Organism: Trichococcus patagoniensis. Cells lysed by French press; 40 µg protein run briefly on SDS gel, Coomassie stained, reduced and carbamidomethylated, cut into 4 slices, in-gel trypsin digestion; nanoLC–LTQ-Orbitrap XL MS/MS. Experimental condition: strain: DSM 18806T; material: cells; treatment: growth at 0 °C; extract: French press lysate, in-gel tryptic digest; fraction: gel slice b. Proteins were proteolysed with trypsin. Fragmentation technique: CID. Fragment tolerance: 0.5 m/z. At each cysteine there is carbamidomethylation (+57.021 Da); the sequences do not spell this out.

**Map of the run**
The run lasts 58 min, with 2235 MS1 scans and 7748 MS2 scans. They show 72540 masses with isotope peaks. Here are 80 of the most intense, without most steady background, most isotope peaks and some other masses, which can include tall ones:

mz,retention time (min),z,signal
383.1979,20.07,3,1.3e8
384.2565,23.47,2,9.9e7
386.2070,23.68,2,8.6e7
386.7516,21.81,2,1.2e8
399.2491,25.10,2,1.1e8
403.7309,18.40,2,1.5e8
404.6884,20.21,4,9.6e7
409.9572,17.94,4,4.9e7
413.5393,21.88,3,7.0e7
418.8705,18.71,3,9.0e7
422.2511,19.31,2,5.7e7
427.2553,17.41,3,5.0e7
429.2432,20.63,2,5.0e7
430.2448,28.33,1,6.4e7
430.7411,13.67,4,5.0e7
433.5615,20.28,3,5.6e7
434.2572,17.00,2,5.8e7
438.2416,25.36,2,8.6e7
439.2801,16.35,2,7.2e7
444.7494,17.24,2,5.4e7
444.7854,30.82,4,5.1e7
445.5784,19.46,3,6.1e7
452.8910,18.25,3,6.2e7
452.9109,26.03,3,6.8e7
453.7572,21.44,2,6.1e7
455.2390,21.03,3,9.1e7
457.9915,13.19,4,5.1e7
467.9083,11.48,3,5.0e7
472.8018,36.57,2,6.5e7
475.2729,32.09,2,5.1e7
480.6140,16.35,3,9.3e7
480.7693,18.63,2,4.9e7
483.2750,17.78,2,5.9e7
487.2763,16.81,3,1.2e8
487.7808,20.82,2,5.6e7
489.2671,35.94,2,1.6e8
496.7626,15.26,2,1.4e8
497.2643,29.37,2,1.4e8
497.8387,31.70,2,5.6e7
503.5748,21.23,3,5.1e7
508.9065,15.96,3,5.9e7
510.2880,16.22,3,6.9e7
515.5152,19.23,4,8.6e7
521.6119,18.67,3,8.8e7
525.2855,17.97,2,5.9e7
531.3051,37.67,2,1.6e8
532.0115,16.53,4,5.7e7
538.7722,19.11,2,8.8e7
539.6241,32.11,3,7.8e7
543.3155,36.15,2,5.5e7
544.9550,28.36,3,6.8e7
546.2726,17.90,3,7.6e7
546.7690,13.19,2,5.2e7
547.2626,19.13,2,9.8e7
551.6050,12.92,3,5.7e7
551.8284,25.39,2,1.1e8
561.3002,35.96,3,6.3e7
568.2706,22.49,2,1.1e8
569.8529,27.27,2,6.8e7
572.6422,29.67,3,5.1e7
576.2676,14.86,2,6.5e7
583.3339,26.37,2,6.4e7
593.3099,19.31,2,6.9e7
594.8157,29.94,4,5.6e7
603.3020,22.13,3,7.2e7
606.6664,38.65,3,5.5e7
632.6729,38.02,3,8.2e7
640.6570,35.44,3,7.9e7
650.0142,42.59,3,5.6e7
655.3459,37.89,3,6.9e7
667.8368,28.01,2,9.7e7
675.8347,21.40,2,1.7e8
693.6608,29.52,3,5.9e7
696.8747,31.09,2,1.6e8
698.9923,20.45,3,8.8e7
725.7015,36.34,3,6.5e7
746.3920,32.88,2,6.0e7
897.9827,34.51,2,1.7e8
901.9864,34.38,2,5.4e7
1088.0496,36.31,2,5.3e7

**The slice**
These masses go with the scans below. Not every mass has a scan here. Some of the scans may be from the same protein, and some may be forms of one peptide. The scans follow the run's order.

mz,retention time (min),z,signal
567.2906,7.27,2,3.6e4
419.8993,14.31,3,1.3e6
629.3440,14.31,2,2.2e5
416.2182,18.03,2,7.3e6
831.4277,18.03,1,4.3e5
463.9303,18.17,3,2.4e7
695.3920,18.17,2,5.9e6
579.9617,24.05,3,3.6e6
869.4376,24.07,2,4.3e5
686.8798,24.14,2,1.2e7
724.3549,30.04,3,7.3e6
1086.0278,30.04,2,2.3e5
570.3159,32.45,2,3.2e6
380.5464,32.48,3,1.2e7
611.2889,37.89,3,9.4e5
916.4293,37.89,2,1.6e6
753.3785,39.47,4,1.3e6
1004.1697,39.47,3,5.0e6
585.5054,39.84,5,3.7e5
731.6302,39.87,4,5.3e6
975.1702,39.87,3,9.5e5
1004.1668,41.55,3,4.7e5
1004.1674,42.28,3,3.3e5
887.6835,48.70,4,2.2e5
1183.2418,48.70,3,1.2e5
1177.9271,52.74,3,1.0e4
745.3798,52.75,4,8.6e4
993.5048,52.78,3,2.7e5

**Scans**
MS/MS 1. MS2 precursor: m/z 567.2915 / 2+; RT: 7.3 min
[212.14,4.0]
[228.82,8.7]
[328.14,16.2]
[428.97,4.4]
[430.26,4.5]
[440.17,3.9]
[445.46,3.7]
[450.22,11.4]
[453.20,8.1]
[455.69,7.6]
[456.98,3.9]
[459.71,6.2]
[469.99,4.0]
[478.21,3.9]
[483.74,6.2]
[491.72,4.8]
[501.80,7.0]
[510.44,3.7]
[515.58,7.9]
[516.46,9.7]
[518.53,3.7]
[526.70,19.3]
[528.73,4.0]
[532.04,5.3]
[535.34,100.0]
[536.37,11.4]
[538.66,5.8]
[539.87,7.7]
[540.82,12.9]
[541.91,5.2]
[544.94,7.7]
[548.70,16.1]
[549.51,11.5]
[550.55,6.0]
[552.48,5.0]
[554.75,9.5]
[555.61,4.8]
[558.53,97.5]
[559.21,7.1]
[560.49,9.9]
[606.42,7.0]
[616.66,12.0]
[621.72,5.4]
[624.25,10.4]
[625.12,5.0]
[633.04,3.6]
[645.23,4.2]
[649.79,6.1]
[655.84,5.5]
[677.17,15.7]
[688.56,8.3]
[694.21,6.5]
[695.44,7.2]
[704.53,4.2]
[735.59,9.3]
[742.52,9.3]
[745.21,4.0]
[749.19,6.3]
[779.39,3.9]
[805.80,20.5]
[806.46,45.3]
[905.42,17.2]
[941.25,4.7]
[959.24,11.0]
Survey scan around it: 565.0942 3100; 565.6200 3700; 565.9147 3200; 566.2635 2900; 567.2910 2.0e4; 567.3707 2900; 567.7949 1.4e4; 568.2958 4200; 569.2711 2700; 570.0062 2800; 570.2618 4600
Peptide call: NNVEQVM[Oxidation]KR 0.99
Assigned peaks:
  212.14 b2-17
  228.82 b2
  328.14 b3
  440.17 b4-17
  450.22 y3
  453.20 y7(2+)
  558.53 p-18(2+)
  677.17 y5
  806.46 y6
  905.42 y7
  959.24 b8

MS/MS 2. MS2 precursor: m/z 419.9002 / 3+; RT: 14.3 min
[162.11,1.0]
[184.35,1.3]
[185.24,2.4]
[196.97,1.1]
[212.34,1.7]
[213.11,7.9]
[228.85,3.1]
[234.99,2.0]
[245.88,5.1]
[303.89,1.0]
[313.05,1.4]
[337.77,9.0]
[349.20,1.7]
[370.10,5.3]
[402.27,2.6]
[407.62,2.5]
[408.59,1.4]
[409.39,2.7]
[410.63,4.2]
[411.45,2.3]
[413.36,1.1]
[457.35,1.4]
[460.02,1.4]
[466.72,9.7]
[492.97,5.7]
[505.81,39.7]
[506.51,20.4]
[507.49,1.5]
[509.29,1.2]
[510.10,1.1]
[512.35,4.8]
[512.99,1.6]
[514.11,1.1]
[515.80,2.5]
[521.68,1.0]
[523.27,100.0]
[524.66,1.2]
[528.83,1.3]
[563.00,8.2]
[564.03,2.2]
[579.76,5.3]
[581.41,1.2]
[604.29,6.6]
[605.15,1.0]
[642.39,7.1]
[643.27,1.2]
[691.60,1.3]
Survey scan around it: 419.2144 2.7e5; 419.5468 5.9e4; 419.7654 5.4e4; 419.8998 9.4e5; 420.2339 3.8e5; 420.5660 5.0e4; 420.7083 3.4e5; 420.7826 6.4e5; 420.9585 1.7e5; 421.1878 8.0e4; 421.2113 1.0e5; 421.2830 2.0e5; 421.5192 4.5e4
Peptide call: VLIDDKAQAER 0.98
Assigned peaks:
  185.24 a2
  213.11 b2
  409.39 y7(2+)
  466.72 y8(2+)
  523.27 y9(2+)
  579.76 y10(2+)

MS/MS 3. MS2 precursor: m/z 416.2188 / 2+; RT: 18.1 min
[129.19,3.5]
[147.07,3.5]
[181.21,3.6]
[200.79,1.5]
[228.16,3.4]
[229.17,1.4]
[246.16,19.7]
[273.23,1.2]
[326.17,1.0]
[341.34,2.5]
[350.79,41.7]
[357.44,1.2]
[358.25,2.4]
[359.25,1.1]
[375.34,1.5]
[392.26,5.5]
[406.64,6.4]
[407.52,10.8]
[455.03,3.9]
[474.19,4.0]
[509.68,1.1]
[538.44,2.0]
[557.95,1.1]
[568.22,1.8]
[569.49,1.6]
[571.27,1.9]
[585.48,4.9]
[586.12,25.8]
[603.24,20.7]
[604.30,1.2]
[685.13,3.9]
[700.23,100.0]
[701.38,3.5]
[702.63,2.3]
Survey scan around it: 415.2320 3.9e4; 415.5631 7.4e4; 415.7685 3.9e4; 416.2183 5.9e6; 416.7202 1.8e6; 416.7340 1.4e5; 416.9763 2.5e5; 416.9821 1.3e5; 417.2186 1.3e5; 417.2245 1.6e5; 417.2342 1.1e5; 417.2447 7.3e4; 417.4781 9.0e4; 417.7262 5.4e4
Peptide call: MPEVEVK 0.99
Assigned peaks:
  147.07 y1
  228.16 y2-18
  246.16 y2
  350.79 y6(2+)
  474.19 y4
  586.12 b5
  603.24 y5
  604.30 y5 isotope
  685.13 b6
  700.23 y6
  701.38 y6 isotope

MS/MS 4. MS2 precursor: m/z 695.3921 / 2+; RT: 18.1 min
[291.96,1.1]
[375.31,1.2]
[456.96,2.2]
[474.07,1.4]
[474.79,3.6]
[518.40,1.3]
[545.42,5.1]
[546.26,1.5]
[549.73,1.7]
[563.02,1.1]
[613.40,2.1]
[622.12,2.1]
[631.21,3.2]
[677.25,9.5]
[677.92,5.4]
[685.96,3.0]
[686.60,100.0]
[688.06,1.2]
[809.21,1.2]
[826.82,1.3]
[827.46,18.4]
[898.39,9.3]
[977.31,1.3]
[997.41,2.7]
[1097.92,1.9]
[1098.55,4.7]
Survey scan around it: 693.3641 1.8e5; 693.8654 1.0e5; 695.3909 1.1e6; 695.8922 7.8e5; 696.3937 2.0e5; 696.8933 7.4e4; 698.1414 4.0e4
Peptide call: QYTVAPVIKNEK 0.99
Assigned peaks:
  631.21 y5
  686.60 p-18(2+)
  827.46 y7
  898.39 y8
  997.41 y9
  1098.55 y10

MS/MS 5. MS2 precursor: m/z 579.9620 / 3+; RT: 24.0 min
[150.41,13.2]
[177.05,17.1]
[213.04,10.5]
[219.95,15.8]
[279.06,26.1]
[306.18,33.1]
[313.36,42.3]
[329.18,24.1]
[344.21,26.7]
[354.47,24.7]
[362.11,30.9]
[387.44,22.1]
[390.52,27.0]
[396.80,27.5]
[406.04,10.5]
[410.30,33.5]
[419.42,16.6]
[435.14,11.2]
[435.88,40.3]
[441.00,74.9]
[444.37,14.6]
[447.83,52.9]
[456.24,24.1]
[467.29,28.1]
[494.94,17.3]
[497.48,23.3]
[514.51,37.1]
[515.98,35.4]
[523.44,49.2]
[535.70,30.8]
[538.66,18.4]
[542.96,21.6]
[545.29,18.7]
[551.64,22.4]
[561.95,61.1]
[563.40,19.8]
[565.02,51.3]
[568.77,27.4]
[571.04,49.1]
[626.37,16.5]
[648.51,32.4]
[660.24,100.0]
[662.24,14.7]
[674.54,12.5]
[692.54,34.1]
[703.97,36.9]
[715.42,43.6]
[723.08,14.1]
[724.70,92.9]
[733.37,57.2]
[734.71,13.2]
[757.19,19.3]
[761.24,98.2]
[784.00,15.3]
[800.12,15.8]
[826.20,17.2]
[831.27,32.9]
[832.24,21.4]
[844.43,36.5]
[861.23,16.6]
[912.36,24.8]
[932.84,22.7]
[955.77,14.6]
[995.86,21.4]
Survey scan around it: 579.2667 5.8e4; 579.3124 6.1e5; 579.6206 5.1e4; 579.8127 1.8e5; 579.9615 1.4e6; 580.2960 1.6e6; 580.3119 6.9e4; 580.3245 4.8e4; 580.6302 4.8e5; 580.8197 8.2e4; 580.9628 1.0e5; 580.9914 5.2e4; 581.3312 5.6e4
Peptide call: KNELYLVEGDSAGGSAK 0.90
Assigned peaks:
  344.21 a3 or y4-18
  362.11 y4
  419.42 y5
  467.29 b4-18
  648.51 b5
  660.24 b12(2+)
  692.54 y8
  761.24 b15(2+) or b6

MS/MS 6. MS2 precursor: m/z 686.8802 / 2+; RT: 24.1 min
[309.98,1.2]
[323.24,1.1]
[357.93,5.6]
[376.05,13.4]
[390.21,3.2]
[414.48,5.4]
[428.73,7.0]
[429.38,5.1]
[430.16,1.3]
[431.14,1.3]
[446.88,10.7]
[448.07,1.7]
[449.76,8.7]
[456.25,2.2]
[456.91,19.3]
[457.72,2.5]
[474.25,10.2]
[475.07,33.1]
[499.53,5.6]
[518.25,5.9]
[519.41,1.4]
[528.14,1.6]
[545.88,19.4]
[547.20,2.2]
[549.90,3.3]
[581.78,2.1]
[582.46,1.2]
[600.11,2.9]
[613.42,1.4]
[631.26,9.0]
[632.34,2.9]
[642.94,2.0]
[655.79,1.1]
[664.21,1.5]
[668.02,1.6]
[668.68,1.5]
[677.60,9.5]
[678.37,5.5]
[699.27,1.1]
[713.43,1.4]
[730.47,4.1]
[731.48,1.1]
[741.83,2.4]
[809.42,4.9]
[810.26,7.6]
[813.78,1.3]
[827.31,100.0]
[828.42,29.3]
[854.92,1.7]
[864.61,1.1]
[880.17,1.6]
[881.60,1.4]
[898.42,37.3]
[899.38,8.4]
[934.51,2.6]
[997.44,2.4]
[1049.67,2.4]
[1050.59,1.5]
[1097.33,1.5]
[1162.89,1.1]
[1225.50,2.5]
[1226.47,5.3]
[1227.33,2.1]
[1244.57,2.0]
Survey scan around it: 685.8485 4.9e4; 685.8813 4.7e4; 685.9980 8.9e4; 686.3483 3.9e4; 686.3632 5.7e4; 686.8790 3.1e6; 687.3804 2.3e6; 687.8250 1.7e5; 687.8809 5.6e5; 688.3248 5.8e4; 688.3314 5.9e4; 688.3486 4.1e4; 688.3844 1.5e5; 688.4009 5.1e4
Compared with scan 4, this peptide measures about 17.02 Da lighter. Recurring here: scan 4's y5, y7, y8 and y9.
Peptide call: [Gln->pyro-Glu]-QYTVAPVIKNEK 0.99
Assigned peaks:
  357.93 b3-18
  376.05 b3
  390.21 y3
  446.88 a4
  449.76 y8(2+)
  456.91 b4-18
  457.72 b4-18 isotope
  475.07 b4
  545.88 b5
  549.90 y10(2+)
  631.26 y5
  632.34 y5 isotope
  677.60 p-18(2+)
  730.47 y6
  731.48 y6 isotope
  809.42 y7-18
  810.26 y7-17
  827.31 y7
  828.42 y7 isotope
  898.42 y8
  899.38 y8 isotope
  997.44 y9
  1226.47 b11
  1227.33 b11 isotope
  1244.57 y11-17

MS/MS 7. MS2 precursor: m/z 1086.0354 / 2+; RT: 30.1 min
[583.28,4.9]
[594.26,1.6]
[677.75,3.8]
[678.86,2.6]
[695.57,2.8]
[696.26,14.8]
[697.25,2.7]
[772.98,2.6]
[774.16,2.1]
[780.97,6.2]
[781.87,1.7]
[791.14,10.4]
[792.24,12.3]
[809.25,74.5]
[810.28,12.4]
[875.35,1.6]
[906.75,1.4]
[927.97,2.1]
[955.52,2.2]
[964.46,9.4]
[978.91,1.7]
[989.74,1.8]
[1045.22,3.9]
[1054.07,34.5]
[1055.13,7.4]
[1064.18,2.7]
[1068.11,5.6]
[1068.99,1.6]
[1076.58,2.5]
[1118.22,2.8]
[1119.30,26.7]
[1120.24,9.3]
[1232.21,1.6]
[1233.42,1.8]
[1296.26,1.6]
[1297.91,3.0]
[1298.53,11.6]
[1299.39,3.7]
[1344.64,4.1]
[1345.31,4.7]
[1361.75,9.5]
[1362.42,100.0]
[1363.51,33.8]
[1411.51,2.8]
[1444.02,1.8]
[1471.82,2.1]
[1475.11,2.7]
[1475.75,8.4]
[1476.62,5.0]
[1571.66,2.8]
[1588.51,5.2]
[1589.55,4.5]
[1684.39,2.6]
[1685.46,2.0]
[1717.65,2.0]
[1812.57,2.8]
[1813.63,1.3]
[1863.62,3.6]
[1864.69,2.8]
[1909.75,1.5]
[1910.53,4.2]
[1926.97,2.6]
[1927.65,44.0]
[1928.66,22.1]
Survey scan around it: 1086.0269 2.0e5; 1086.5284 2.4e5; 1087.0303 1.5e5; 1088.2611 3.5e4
Peptide call: TNTHELIPM[Oxidation]ENFQIQDPK 0.99
Assigned peaks:
  696.26 b6
  697.25 b6 isotope
  791.14 b7-18
  792.24 b7-17
  809.25 b7
  810.28 b7 isotope
  875.35 y7
  927.97 y15(2+)
  964.46 b16(2+)
  1118.22 y9
  1344.64 y11-18
  1362.42 y11
  1363.51 y11 isotope
  1475.75 y12
  1476.62 y12 isotope
  1588.51 y13
  1589.55 y13 isotope
  1717.65 y14
  1812.57 b15
  1813.63 b15 isotope
  1909.75 b16-18
  1927.65 b16
  1928.66 b16 isotope

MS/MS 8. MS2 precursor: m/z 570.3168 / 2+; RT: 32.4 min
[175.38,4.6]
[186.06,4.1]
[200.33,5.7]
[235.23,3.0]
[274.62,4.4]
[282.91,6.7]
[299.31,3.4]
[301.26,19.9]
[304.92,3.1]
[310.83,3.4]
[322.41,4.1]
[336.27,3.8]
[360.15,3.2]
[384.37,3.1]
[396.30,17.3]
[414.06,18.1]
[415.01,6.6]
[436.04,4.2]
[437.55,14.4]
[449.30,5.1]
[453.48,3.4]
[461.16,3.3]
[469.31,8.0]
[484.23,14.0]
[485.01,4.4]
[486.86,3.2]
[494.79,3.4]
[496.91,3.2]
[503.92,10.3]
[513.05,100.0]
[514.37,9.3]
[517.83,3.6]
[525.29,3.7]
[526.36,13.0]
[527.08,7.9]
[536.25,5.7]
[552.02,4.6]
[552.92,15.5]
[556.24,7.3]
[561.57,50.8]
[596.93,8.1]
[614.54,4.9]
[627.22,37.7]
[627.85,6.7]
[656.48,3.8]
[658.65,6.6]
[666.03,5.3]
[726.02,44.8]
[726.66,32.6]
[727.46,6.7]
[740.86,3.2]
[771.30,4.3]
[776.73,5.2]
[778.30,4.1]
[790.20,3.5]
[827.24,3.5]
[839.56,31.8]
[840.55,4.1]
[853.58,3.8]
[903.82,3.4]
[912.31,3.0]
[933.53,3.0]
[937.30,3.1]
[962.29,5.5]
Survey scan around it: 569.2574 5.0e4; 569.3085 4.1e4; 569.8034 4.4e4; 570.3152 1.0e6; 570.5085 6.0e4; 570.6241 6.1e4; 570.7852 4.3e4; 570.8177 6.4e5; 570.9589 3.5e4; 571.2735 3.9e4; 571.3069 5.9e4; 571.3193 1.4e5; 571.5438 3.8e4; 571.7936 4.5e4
Peptide call: DGKLVTGFFR 0.99
Assigned peaks:
  301.26 b3
  322.41 y2
  396.30 b4-18
  414.06 b4
  415.01 b4 isotope
  469.31 y3
  484.23 y8(2+)
  503.92 y9-18(2+)
  513.05 y9(2+)
  526.36 y4
  561.57 p-18(2+)
  614.54 b6
  627.22 y5
  726.66 y6
  727.46 y6 isotope
  839.56 y7
  840.55 y7 isotope

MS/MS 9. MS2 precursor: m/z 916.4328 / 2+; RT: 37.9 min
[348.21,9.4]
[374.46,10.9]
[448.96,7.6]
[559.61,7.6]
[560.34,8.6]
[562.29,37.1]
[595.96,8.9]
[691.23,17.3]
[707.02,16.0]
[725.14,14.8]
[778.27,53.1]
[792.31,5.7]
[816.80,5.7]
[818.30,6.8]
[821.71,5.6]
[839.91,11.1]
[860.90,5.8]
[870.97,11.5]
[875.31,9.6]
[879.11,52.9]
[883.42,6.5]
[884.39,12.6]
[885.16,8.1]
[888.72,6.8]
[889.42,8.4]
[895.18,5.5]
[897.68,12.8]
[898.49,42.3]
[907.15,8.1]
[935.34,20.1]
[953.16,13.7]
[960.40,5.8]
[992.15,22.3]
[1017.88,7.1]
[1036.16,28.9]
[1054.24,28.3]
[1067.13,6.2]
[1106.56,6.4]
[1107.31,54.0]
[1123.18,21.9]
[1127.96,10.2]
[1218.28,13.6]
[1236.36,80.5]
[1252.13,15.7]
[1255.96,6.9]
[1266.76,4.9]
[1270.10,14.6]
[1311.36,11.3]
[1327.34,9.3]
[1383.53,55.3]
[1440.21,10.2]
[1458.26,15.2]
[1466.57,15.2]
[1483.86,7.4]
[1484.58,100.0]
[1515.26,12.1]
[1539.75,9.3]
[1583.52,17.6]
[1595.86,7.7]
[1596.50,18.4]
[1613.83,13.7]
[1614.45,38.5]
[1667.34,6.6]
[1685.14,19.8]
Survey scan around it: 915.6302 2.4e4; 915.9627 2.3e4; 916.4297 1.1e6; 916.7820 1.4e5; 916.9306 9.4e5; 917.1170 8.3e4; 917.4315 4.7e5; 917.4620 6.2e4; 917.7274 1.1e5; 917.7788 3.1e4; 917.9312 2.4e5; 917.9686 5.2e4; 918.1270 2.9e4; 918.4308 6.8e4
Peptide call: M[Oxidation]TVTFEDLTSEGMGVAK 0.99
Assigned peaks:
  448.96 b4
  562.29 y6
  595.96 b5
  691.23 y7
  707.02 b6-18
  725.14 b6
  778.27 y8
  792.31 y15(2+)
  839.91 b7
  879.11 y9
  907.15 p-18(2+)
  935.34 b8-18
  953.16 b8
  992.15 y10
  1036.16 b9-18
  1054.24 b9
  1107.31 y11
  1123.18 b10-18
  1218.28 y12-18
  1236.36 y12
  1270.10 b11
  1327.34 b12
  1383.53 y13
  1458.26 b13
  1466.57 y14-18
  1484.58 y14
  1515.26 b14
  1583.52 y15
  1596.50 b15-18
  1614.45 b15

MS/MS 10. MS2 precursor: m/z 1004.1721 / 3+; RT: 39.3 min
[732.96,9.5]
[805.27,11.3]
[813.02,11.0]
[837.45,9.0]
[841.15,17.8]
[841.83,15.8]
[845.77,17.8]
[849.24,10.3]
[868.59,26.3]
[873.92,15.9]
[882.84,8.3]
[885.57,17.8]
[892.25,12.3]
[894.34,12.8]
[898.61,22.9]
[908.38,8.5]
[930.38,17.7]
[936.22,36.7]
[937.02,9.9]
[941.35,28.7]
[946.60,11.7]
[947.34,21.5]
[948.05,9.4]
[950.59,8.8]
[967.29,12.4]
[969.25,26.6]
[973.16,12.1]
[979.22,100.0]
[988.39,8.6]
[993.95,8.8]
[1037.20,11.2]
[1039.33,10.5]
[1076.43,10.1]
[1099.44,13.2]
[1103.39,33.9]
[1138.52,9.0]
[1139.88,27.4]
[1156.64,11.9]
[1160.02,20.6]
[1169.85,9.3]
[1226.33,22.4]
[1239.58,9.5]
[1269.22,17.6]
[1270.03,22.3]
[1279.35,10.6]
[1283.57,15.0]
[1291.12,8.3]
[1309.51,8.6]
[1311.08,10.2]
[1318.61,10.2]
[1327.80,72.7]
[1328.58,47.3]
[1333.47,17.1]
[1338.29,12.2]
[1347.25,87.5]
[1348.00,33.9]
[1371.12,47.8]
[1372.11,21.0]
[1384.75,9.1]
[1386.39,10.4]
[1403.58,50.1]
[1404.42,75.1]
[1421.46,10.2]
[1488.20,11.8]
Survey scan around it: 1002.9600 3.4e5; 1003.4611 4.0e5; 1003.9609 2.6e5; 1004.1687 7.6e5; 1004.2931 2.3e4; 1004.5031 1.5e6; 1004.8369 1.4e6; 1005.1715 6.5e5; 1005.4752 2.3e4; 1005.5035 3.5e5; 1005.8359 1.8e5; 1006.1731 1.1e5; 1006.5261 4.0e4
Peptide call: GLVSPDMLTNDIQM[Oxidation]KKAM[Oxidation]SIITDSAIEG 0.90
Assigned peaks:
  805.27 y8
  885.57 b16-18(2+) or y24(3+)
  936.22 b26(3+)
  1099.44 y20(2+)
  1103.39 b20(2+)
  1160.02 b21(2+)
  1239.58 b12-17
  1279.35 y23(2+)
  1327.80 y24(2+)
  1347.25 b25(2+)
  1371.12 y25(2+)
  1384.75 b13
  1403.58 b26(2+)

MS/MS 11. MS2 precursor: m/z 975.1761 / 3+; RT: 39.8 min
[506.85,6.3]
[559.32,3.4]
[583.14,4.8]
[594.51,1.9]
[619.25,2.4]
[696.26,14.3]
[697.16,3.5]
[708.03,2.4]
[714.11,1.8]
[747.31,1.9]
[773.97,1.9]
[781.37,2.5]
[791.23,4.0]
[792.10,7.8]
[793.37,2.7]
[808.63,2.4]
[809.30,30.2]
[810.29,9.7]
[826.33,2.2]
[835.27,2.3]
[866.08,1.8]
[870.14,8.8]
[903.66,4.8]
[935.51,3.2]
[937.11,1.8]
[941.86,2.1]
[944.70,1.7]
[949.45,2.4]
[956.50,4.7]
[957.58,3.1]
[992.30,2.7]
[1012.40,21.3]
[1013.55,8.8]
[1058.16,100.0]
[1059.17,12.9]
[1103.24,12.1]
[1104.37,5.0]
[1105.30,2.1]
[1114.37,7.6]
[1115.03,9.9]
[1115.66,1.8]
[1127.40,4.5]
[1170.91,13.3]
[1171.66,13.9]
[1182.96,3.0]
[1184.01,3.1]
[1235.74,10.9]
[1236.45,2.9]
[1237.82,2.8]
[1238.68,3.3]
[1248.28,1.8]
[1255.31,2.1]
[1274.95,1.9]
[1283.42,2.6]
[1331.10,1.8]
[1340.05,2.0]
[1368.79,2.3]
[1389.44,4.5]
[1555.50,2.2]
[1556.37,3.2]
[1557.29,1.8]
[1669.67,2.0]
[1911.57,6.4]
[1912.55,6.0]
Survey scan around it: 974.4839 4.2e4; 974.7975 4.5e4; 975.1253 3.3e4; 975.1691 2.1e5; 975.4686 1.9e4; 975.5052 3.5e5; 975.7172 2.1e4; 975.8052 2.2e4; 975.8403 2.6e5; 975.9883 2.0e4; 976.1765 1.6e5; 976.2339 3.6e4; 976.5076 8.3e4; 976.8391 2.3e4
Peptide call: TNTHELIPMENFQIQDPKIDEAIVK 0.99
Assigned peaks:
  506.85 y9(2+)
  559.32 y5
  583.14 b5
  696.26 b6
  697.16 b6 isotope
  791.23 b7-18
  809.30 b7
  810.29 b7 isotope
  870.14 y22(3+) or y15-18(2+)
  956.50 b16(2+)
  1012.40 y9
  1013.55 y9 isotope
  1058.16 y18(2+)
  1115.03 y19(2+)
  1127.40 y10
  1170.91 y20(2+)
  1182.96 b20(2+)
  1235.74 y21(2+)
  1368.79 y12
  1555.50 b13
  1911.57 b16
  1912.55 b16 isotope

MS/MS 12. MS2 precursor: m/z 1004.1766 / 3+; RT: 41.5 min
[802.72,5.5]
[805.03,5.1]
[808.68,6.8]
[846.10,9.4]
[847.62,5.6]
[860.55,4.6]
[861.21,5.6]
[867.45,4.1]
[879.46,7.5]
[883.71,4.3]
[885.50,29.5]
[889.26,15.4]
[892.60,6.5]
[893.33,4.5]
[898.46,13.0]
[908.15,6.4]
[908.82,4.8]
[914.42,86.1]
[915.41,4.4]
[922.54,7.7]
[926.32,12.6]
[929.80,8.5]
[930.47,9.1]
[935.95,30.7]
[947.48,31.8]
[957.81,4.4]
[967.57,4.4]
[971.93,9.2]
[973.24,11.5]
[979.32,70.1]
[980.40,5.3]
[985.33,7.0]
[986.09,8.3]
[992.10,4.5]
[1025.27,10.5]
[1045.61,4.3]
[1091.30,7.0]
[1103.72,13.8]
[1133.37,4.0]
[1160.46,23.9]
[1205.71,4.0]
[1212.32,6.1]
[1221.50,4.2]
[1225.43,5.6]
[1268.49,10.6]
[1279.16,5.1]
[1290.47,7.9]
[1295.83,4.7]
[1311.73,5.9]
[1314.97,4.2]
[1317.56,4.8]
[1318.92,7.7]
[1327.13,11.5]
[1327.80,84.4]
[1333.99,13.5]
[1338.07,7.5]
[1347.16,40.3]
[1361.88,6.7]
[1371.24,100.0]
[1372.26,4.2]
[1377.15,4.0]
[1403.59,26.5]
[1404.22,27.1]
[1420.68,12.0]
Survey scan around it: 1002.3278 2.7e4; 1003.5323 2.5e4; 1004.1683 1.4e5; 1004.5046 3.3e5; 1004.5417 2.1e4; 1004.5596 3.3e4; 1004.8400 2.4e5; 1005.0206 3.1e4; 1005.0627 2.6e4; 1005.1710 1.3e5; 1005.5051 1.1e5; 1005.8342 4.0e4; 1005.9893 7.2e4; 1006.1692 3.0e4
The same precursor as scan 10, but 2 min later. A modification may sit on another residue here, which would move the fragments between the two sites. Shared peaks include scan 10's b20(2+), b21(2+), b25(2+), b26(2+), y23(2+), y24(2+) and y25(2+).
Peptide call: GLVSPDM[Oxidation]LTNDIQMKKAM[Oxidation]SIITDSAIEG 0.65; alternatively GLVSPDM[Oxidation]LTNDIQM[Oxidation]KKAMSIITDSAIEG 0.20; alternatively GLVSPDMLTNDIQM[Oxidation]KKAM[Oxidation]SIITDSAIEG 0.05
The fragments leave the site open.
Assigned peaks (top candidate):
  846.10 b23(3+)
  885.50 b16-18(2+) or y24(3+)
  898.46 b25(3+)
  914.42 y25(3+)
  926.32 y17(2+)
  929.80 b17(2+)
  930.47 b9
  947.48 y26(3+)
  979.32 b27(3+)
  1103.72 b20(2+)
  1160.46 b21(2+)
  1268.49 b23(2+)
  1279.16 y23(2+)
  1311.73 b24(2+)
  1327.80 y24(2+)
  1347.16 b25(2+)
  1371.24 y25(2+)
  1403.59 b26(2+)
  1420.68 y26(2+)

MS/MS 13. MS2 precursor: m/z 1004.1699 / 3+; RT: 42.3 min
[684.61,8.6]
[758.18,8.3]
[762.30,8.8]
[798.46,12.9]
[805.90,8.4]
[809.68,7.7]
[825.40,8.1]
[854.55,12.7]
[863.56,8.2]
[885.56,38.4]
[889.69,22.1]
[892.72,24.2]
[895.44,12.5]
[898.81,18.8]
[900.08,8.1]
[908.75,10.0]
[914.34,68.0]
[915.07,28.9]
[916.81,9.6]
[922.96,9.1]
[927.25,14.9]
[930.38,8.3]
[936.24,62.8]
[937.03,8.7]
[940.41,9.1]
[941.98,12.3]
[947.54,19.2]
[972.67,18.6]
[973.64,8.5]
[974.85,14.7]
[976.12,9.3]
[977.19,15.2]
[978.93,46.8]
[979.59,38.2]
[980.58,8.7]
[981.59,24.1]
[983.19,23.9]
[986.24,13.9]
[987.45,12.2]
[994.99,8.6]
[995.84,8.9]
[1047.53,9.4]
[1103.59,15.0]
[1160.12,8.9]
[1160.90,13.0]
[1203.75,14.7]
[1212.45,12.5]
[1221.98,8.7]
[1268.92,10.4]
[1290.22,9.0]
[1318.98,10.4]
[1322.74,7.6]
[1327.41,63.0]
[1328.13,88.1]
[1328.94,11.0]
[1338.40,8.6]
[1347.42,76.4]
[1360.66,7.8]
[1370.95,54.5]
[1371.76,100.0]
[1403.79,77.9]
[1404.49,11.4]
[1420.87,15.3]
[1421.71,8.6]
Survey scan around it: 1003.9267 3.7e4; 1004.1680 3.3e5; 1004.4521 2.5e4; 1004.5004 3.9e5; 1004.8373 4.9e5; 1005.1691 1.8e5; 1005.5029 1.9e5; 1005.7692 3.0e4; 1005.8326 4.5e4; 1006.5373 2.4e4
Peptide call: GLVSPDM[Oxidation]LTNDIQMKKAM[Oxidation]SIITDSAIEG 0.45; alternatively GLVSPDM[Oxidation]LTNDIQM[Oxidation]KKAMSIITDSAIEG 0.30; alternatively GLVSPDMLTNDIQM[Oxidation]KKAM[Oxidation]SIITDSAIEG 0.10
The fragments leave the site open.
Assigned peaks (top candidate):
  805.90 y15(2+)
  885.56 y24(3+) or b16-18(2+)
  936.24 b26(3+)
  1103.59 b20(2+)
  1160.12 b21(2+)
  1221.98 y22(2+)
  1328.13 y24(2+)
  1347.42 b25(2+)
  1370.95 y25(2+)
  1403.79 b26(2+)
  1420.87 y26(2+)

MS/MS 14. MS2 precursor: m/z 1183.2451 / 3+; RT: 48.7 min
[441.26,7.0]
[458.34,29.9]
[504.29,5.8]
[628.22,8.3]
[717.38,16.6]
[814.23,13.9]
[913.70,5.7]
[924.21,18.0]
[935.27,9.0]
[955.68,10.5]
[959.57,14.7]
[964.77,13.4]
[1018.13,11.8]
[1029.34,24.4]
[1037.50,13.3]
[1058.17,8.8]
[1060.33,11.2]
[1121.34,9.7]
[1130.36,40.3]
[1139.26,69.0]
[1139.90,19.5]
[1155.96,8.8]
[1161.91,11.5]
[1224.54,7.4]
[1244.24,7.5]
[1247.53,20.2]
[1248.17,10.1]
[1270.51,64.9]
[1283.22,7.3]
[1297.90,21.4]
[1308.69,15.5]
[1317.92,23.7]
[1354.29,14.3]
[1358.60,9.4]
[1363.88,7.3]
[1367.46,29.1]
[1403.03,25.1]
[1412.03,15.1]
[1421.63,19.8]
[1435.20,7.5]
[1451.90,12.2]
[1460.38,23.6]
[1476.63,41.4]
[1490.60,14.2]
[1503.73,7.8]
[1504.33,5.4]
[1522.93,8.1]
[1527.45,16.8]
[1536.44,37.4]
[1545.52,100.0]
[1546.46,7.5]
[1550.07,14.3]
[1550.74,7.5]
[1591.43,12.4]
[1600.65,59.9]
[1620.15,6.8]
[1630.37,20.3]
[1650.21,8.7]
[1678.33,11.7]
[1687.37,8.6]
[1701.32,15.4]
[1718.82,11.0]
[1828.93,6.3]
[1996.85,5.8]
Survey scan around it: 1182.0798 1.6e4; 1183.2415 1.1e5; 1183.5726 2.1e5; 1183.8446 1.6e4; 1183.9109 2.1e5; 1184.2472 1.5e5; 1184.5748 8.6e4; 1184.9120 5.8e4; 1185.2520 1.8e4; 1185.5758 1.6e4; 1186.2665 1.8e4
Peptide call: M[Oxidation]TVTFEDLTSEGM[Oxidation]GVAKVEGYPLFVADGLPGER 0.99
Assigned peaks:
  441.26 y4-17
  458.34 y4
  628.22 y6
  717.38 y13(2+)
  814.23 y8
  924.21 y17(2+)
  935.27 b8-18
  959.57 y18(2+)
  964.77 b18(2+)
  1029.34 b19(2+)
  1037.50 y20(2+)
  1058.17 b20(2+)
  1060.33 y10
  1130.36 b21-18(2+) or y22-18(2+)
  1139.26 b21(2+) or y22(2+)
  1247.53 y24(2+)
  1270.51 y12 or b11
  1297.90 y25(2+)
  1317.92 b24(2+)
  1358.60 b25-18(2+)
  1367.46 b25(2+)
  1403.03 b26(2+) or y27-18(2+)
  1412.03 y27(2+)
  1460.38 b27(2+)
  1476.63 y28(2+)
  1490.60 y14
  1536.44 b29-18(2+)
  1545.52 b29(2+)
  1550.07 y29(2+)
  1600.65 y30(2+)
  1630.37 b15
  1650.21 y31(2+)
  1678.33 b32-18(2+)
  1687.37 b32(2+)
  1701.32 y32(2+) or b16
  1718.82 y16
  1828.93 y17-18

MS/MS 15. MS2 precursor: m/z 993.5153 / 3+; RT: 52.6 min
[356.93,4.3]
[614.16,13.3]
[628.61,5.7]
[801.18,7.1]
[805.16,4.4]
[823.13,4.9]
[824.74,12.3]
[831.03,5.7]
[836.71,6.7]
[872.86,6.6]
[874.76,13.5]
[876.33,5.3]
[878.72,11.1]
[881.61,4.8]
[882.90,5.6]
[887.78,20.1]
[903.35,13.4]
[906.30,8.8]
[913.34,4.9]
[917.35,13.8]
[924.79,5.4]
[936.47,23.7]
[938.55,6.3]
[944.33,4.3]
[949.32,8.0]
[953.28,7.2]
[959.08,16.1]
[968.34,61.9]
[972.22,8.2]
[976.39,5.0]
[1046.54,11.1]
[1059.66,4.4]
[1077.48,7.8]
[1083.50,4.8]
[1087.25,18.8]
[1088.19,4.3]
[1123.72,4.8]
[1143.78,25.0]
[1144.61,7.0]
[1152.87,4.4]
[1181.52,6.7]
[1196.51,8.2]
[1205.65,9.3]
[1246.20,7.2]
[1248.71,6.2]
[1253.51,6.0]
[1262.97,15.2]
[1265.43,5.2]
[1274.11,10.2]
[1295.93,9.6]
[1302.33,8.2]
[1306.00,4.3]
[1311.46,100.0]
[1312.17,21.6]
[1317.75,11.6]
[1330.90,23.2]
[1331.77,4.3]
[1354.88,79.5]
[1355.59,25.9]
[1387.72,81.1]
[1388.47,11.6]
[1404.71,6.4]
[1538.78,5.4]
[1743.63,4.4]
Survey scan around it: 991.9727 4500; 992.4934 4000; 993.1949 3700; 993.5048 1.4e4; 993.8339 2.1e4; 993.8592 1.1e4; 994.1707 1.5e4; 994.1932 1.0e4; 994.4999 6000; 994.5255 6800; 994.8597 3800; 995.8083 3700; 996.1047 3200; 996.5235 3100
Compared with scan 10, the neutral mass is about 31.97 Da lighter. Moved by the same mass, divided by the ion's charge: that scan's b26(2+) to 1387.72, y20(2+) to 1083.50, y23(2+) to 1262.97, y24(2+) to 1311.46, y25(2+) to 1354.88.
Peptide call: GLVSPDMLTNDIQMKKAMSIITDSAIEG 0.90
Assigned peaks:
  874.76 y24(3+)
  887.78 b25(3+)
  976.39 y18(2+)
  1083.50 y20(2+)
  1143.78 b11 or b21(2+)
  1196.51 y22-18(2+)
  1205.65 y22(2+)
  1262.97 y23(2+)
  1295.93 b24(2+)
  1311.46 y24(2+)
  1317.75 y13-18
  1354.88 y25(2+)
  1387.72 b26(2+)
  1404.71 y26(2+)

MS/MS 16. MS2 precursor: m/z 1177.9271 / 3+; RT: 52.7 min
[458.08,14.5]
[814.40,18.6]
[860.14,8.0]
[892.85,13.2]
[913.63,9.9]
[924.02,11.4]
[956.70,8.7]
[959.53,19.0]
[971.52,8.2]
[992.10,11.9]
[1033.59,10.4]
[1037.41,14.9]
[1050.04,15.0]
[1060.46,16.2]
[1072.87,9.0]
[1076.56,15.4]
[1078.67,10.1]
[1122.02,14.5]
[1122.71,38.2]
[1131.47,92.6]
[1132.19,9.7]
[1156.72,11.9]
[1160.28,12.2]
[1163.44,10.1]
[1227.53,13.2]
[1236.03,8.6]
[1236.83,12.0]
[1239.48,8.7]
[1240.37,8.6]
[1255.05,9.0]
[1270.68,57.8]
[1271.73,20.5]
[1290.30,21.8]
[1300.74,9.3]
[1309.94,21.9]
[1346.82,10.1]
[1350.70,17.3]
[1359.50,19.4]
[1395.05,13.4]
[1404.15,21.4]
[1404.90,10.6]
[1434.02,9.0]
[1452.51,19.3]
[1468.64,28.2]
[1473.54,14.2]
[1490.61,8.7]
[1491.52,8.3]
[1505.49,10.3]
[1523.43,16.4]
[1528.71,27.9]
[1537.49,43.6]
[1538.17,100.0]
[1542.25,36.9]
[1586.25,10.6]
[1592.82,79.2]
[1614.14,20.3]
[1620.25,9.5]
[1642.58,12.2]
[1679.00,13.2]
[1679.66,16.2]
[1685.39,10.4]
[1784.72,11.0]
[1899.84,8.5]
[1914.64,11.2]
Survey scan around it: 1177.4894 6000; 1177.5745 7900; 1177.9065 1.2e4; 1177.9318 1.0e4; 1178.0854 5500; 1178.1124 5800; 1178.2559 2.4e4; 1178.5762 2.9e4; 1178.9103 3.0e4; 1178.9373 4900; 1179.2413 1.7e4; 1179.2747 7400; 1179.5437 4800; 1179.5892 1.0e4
Against scan 14, this peptide measures about 15.95 Da lighter. Recurring here: that scan's y4, y8, y10, y14, y17(2+) and y18(2+). Shifted by that mass, divided by the ion's charge: scan 14's b20(2+) to 1050.04, b25(2+) to 1359.50, b27(2+) to 1452.51, b32(2+) to 1679.66, y24(2+) to 1239.48.
Peptide call: M[Oxidation]TVTFEDLTSEGMGVAKVEGYPLFVADGLPGER 0.90
Assigned peaks:
  458.08 y4
  814.40 y8
  860.14 y16(2+)
  913.63 y9
  924.02 y17(2+)
  959.53 y18(2+)
  1037.41 y20(2+) or b9-17
  1050.04 b20(2+)
  1060.46 y10
  1122.71 b21-18(2+) or y22-18(2+)
  1131.47 b21(2+) or y22(2+)
  1227.53 b23-18(2+)
  1236.83 b23(2+)
  1239.48 y24(2+)
  1270.68 y12
  1271.73 y12 isotope
  1290.30 y25(2+)
  1346.82 y26(2+)
  1350.70 b25-18(2+)
  1359.50 b25(2+)
  1395.05 b26(2+) or y27-18(2+)
  1404.15 y27(2+)
  1452.51 b27(2+)
  1468.64 y28(2+)
  1490.61 y14
  1491.52 y14 isotope
  1528.71 b29-18(2+)
  1538.17 b29(2+)
  1542.25 y29(2+)
  1586.25 b30(2+)
  1592.82 y30(2+)
  1642.58 y31(2+)
  1679.66 b32(2+)

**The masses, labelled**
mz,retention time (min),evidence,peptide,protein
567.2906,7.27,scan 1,NNVEQVM[Oxidation]KR,23S rRNA m(5)U-1939 methyltransferase (A0A2T5IMB5)
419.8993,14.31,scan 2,VLIDDKAQAER,parE
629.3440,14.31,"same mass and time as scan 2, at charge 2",VLIDDKAQAER,parE
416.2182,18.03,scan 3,MPEVEVK,23S rRNA m(5)U-1939 methyltransferase (A0A2T5IMB5)
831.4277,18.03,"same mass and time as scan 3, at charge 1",MPEVEVK,23S rRNA m(5)U-1939 methyltransferase (A0A2T5IMB5)
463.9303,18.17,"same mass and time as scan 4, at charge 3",QYTVAPVIKNEK,23S rRNA m(5)U-1939 methyltransferase (A0A2T5IMB5)
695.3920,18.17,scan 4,QYTVAPVIKNEK,23S rRNA m(5)U-1939 methyltransferase (A0A2T5IMB5)
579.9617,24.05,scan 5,KNELYLVEGDSAGGSAK,parE
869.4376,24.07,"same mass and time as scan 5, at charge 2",KNELYLVEGDSAGGSAK,parE
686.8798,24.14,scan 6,[Gln->pyro-Glu]-QYTVAPVIKNEK,23S rRNA m(5)U-1939 methyltransferase (A0A2T5IMB5)
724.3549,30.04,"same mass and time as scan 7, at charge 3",TNTHELIPM[Oxidation]ENFQIQDPK,23S rRNA m(5)U-1939 methyltransferase (A0A2T5IMB5)
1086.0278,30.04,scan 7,TNTHELIPM[Oxidation]ENFQIQDPK,23S rRNA m(5)U-1939 methyltransferase (A0A2T5IMB5)
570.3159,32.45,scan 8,DGKLVTGFFR,23S rRNA m(5)U-1939 methyltransferase (A0A2T5IMB5)
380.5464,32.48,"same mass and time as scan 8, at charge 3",DGKLVTGFFR,23S rRNA m(5)U-1939 methyltransferase (A0A2T5IMB5)
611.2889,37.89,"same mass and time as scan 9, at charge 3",M[Oxidation]TVTFEDLTSEGMGVAK,23S rRNA m(5)U-1939 methyltransferase (A0A2T5IMB5)
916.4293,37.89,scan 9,M[Oxidation]TVTFEDLTSEGMGVAK,23S rRNA m(5)U-1939 methyltransferase (A0A2T5IMB5)
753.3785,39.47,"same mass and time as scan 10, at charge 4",GLVSPDMLTNDIQM[Oxidation]KKAM[Oxidation]SIITDSAIEG,tig
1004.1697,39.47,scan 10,GLVSPDMLTNDIQM[Oxidation]KKAM[Oxidation]SIITDSAIEG,tig
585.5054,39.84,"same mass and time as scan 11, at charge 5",TNTHELIPMENFQIQDPKIDEAIVK,23S rRNA m(5)U-1939 methyltransferase (A0A2T5IMB5)
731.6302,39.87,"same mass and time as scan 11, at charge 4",TNTHELIPMENFQIQDPKIDEAIVK,23S rRNA m(5)U-1939 methyltransferase (A0A2T5IMB5)
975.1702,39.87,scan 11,TNTHELIPMENFQIQDPKIDEAIVK,23S rRNA m(5)U-1939 methyltransferase (A0A2T5IMB5)
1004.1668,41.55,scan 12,GLVSPDM[Oxidation]LTNDIQMKKAM[Oxidation]SIITDSAIEG (site uncertain),tig
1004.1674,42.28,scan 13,GLVSPDM[Oxidation]LTNDIQMKKAM[Oxidation]SIITDSAIEG (site uncertain),tig
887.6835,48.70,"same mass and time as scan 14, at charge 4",M[Oxidation]TVTFEDLTSEGM[Oxidation]GVAKVEGYPLFVADGLPGER,23S rRNA m(5)U-1939 methyltransferase (A0A2T5IMB5)
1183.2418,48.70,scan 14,M[Oxidation]TVTFEDLTSEGM[Oxidation]GVAKVEGYPLFVADGLPGER,23S rRNA m(5)U-1939 methyltransferase (A0A2T5IMB5)
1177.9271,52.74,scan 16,M[Oxidation]TVTFEDLTSEGMGVAKVEGYPLFVADGLPGER,23S rRNA m(5)U-1939 methyltransferase (A0A2T5IMB5)
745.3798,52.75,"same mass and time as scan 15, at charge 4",GLVSPDMLTNDIQMKKAMSIITDSAIEG,tig
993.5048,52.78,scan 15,GLVSPDMLTNDIQMKKAMSIITDSAIEG,tig

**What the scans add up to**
- Scans 1, 3, 4, 6, 7, 8, 9, 11, 14 and 16: 8 peptides of 23S rRNA m(5)U-1939 methyltransferase (C8U37_10689, A0A2T5IMB5). These scans cover residues 4-48, 105-113, 117-123 and 146-180 of its 460 residues.
- Scans 2 and 5: 2 peptides of DNA topoisomerase 4 subunit B (parE, A0A2T5IKV5). These scans cover residues 423-439 and 603-613 of its 689 residues.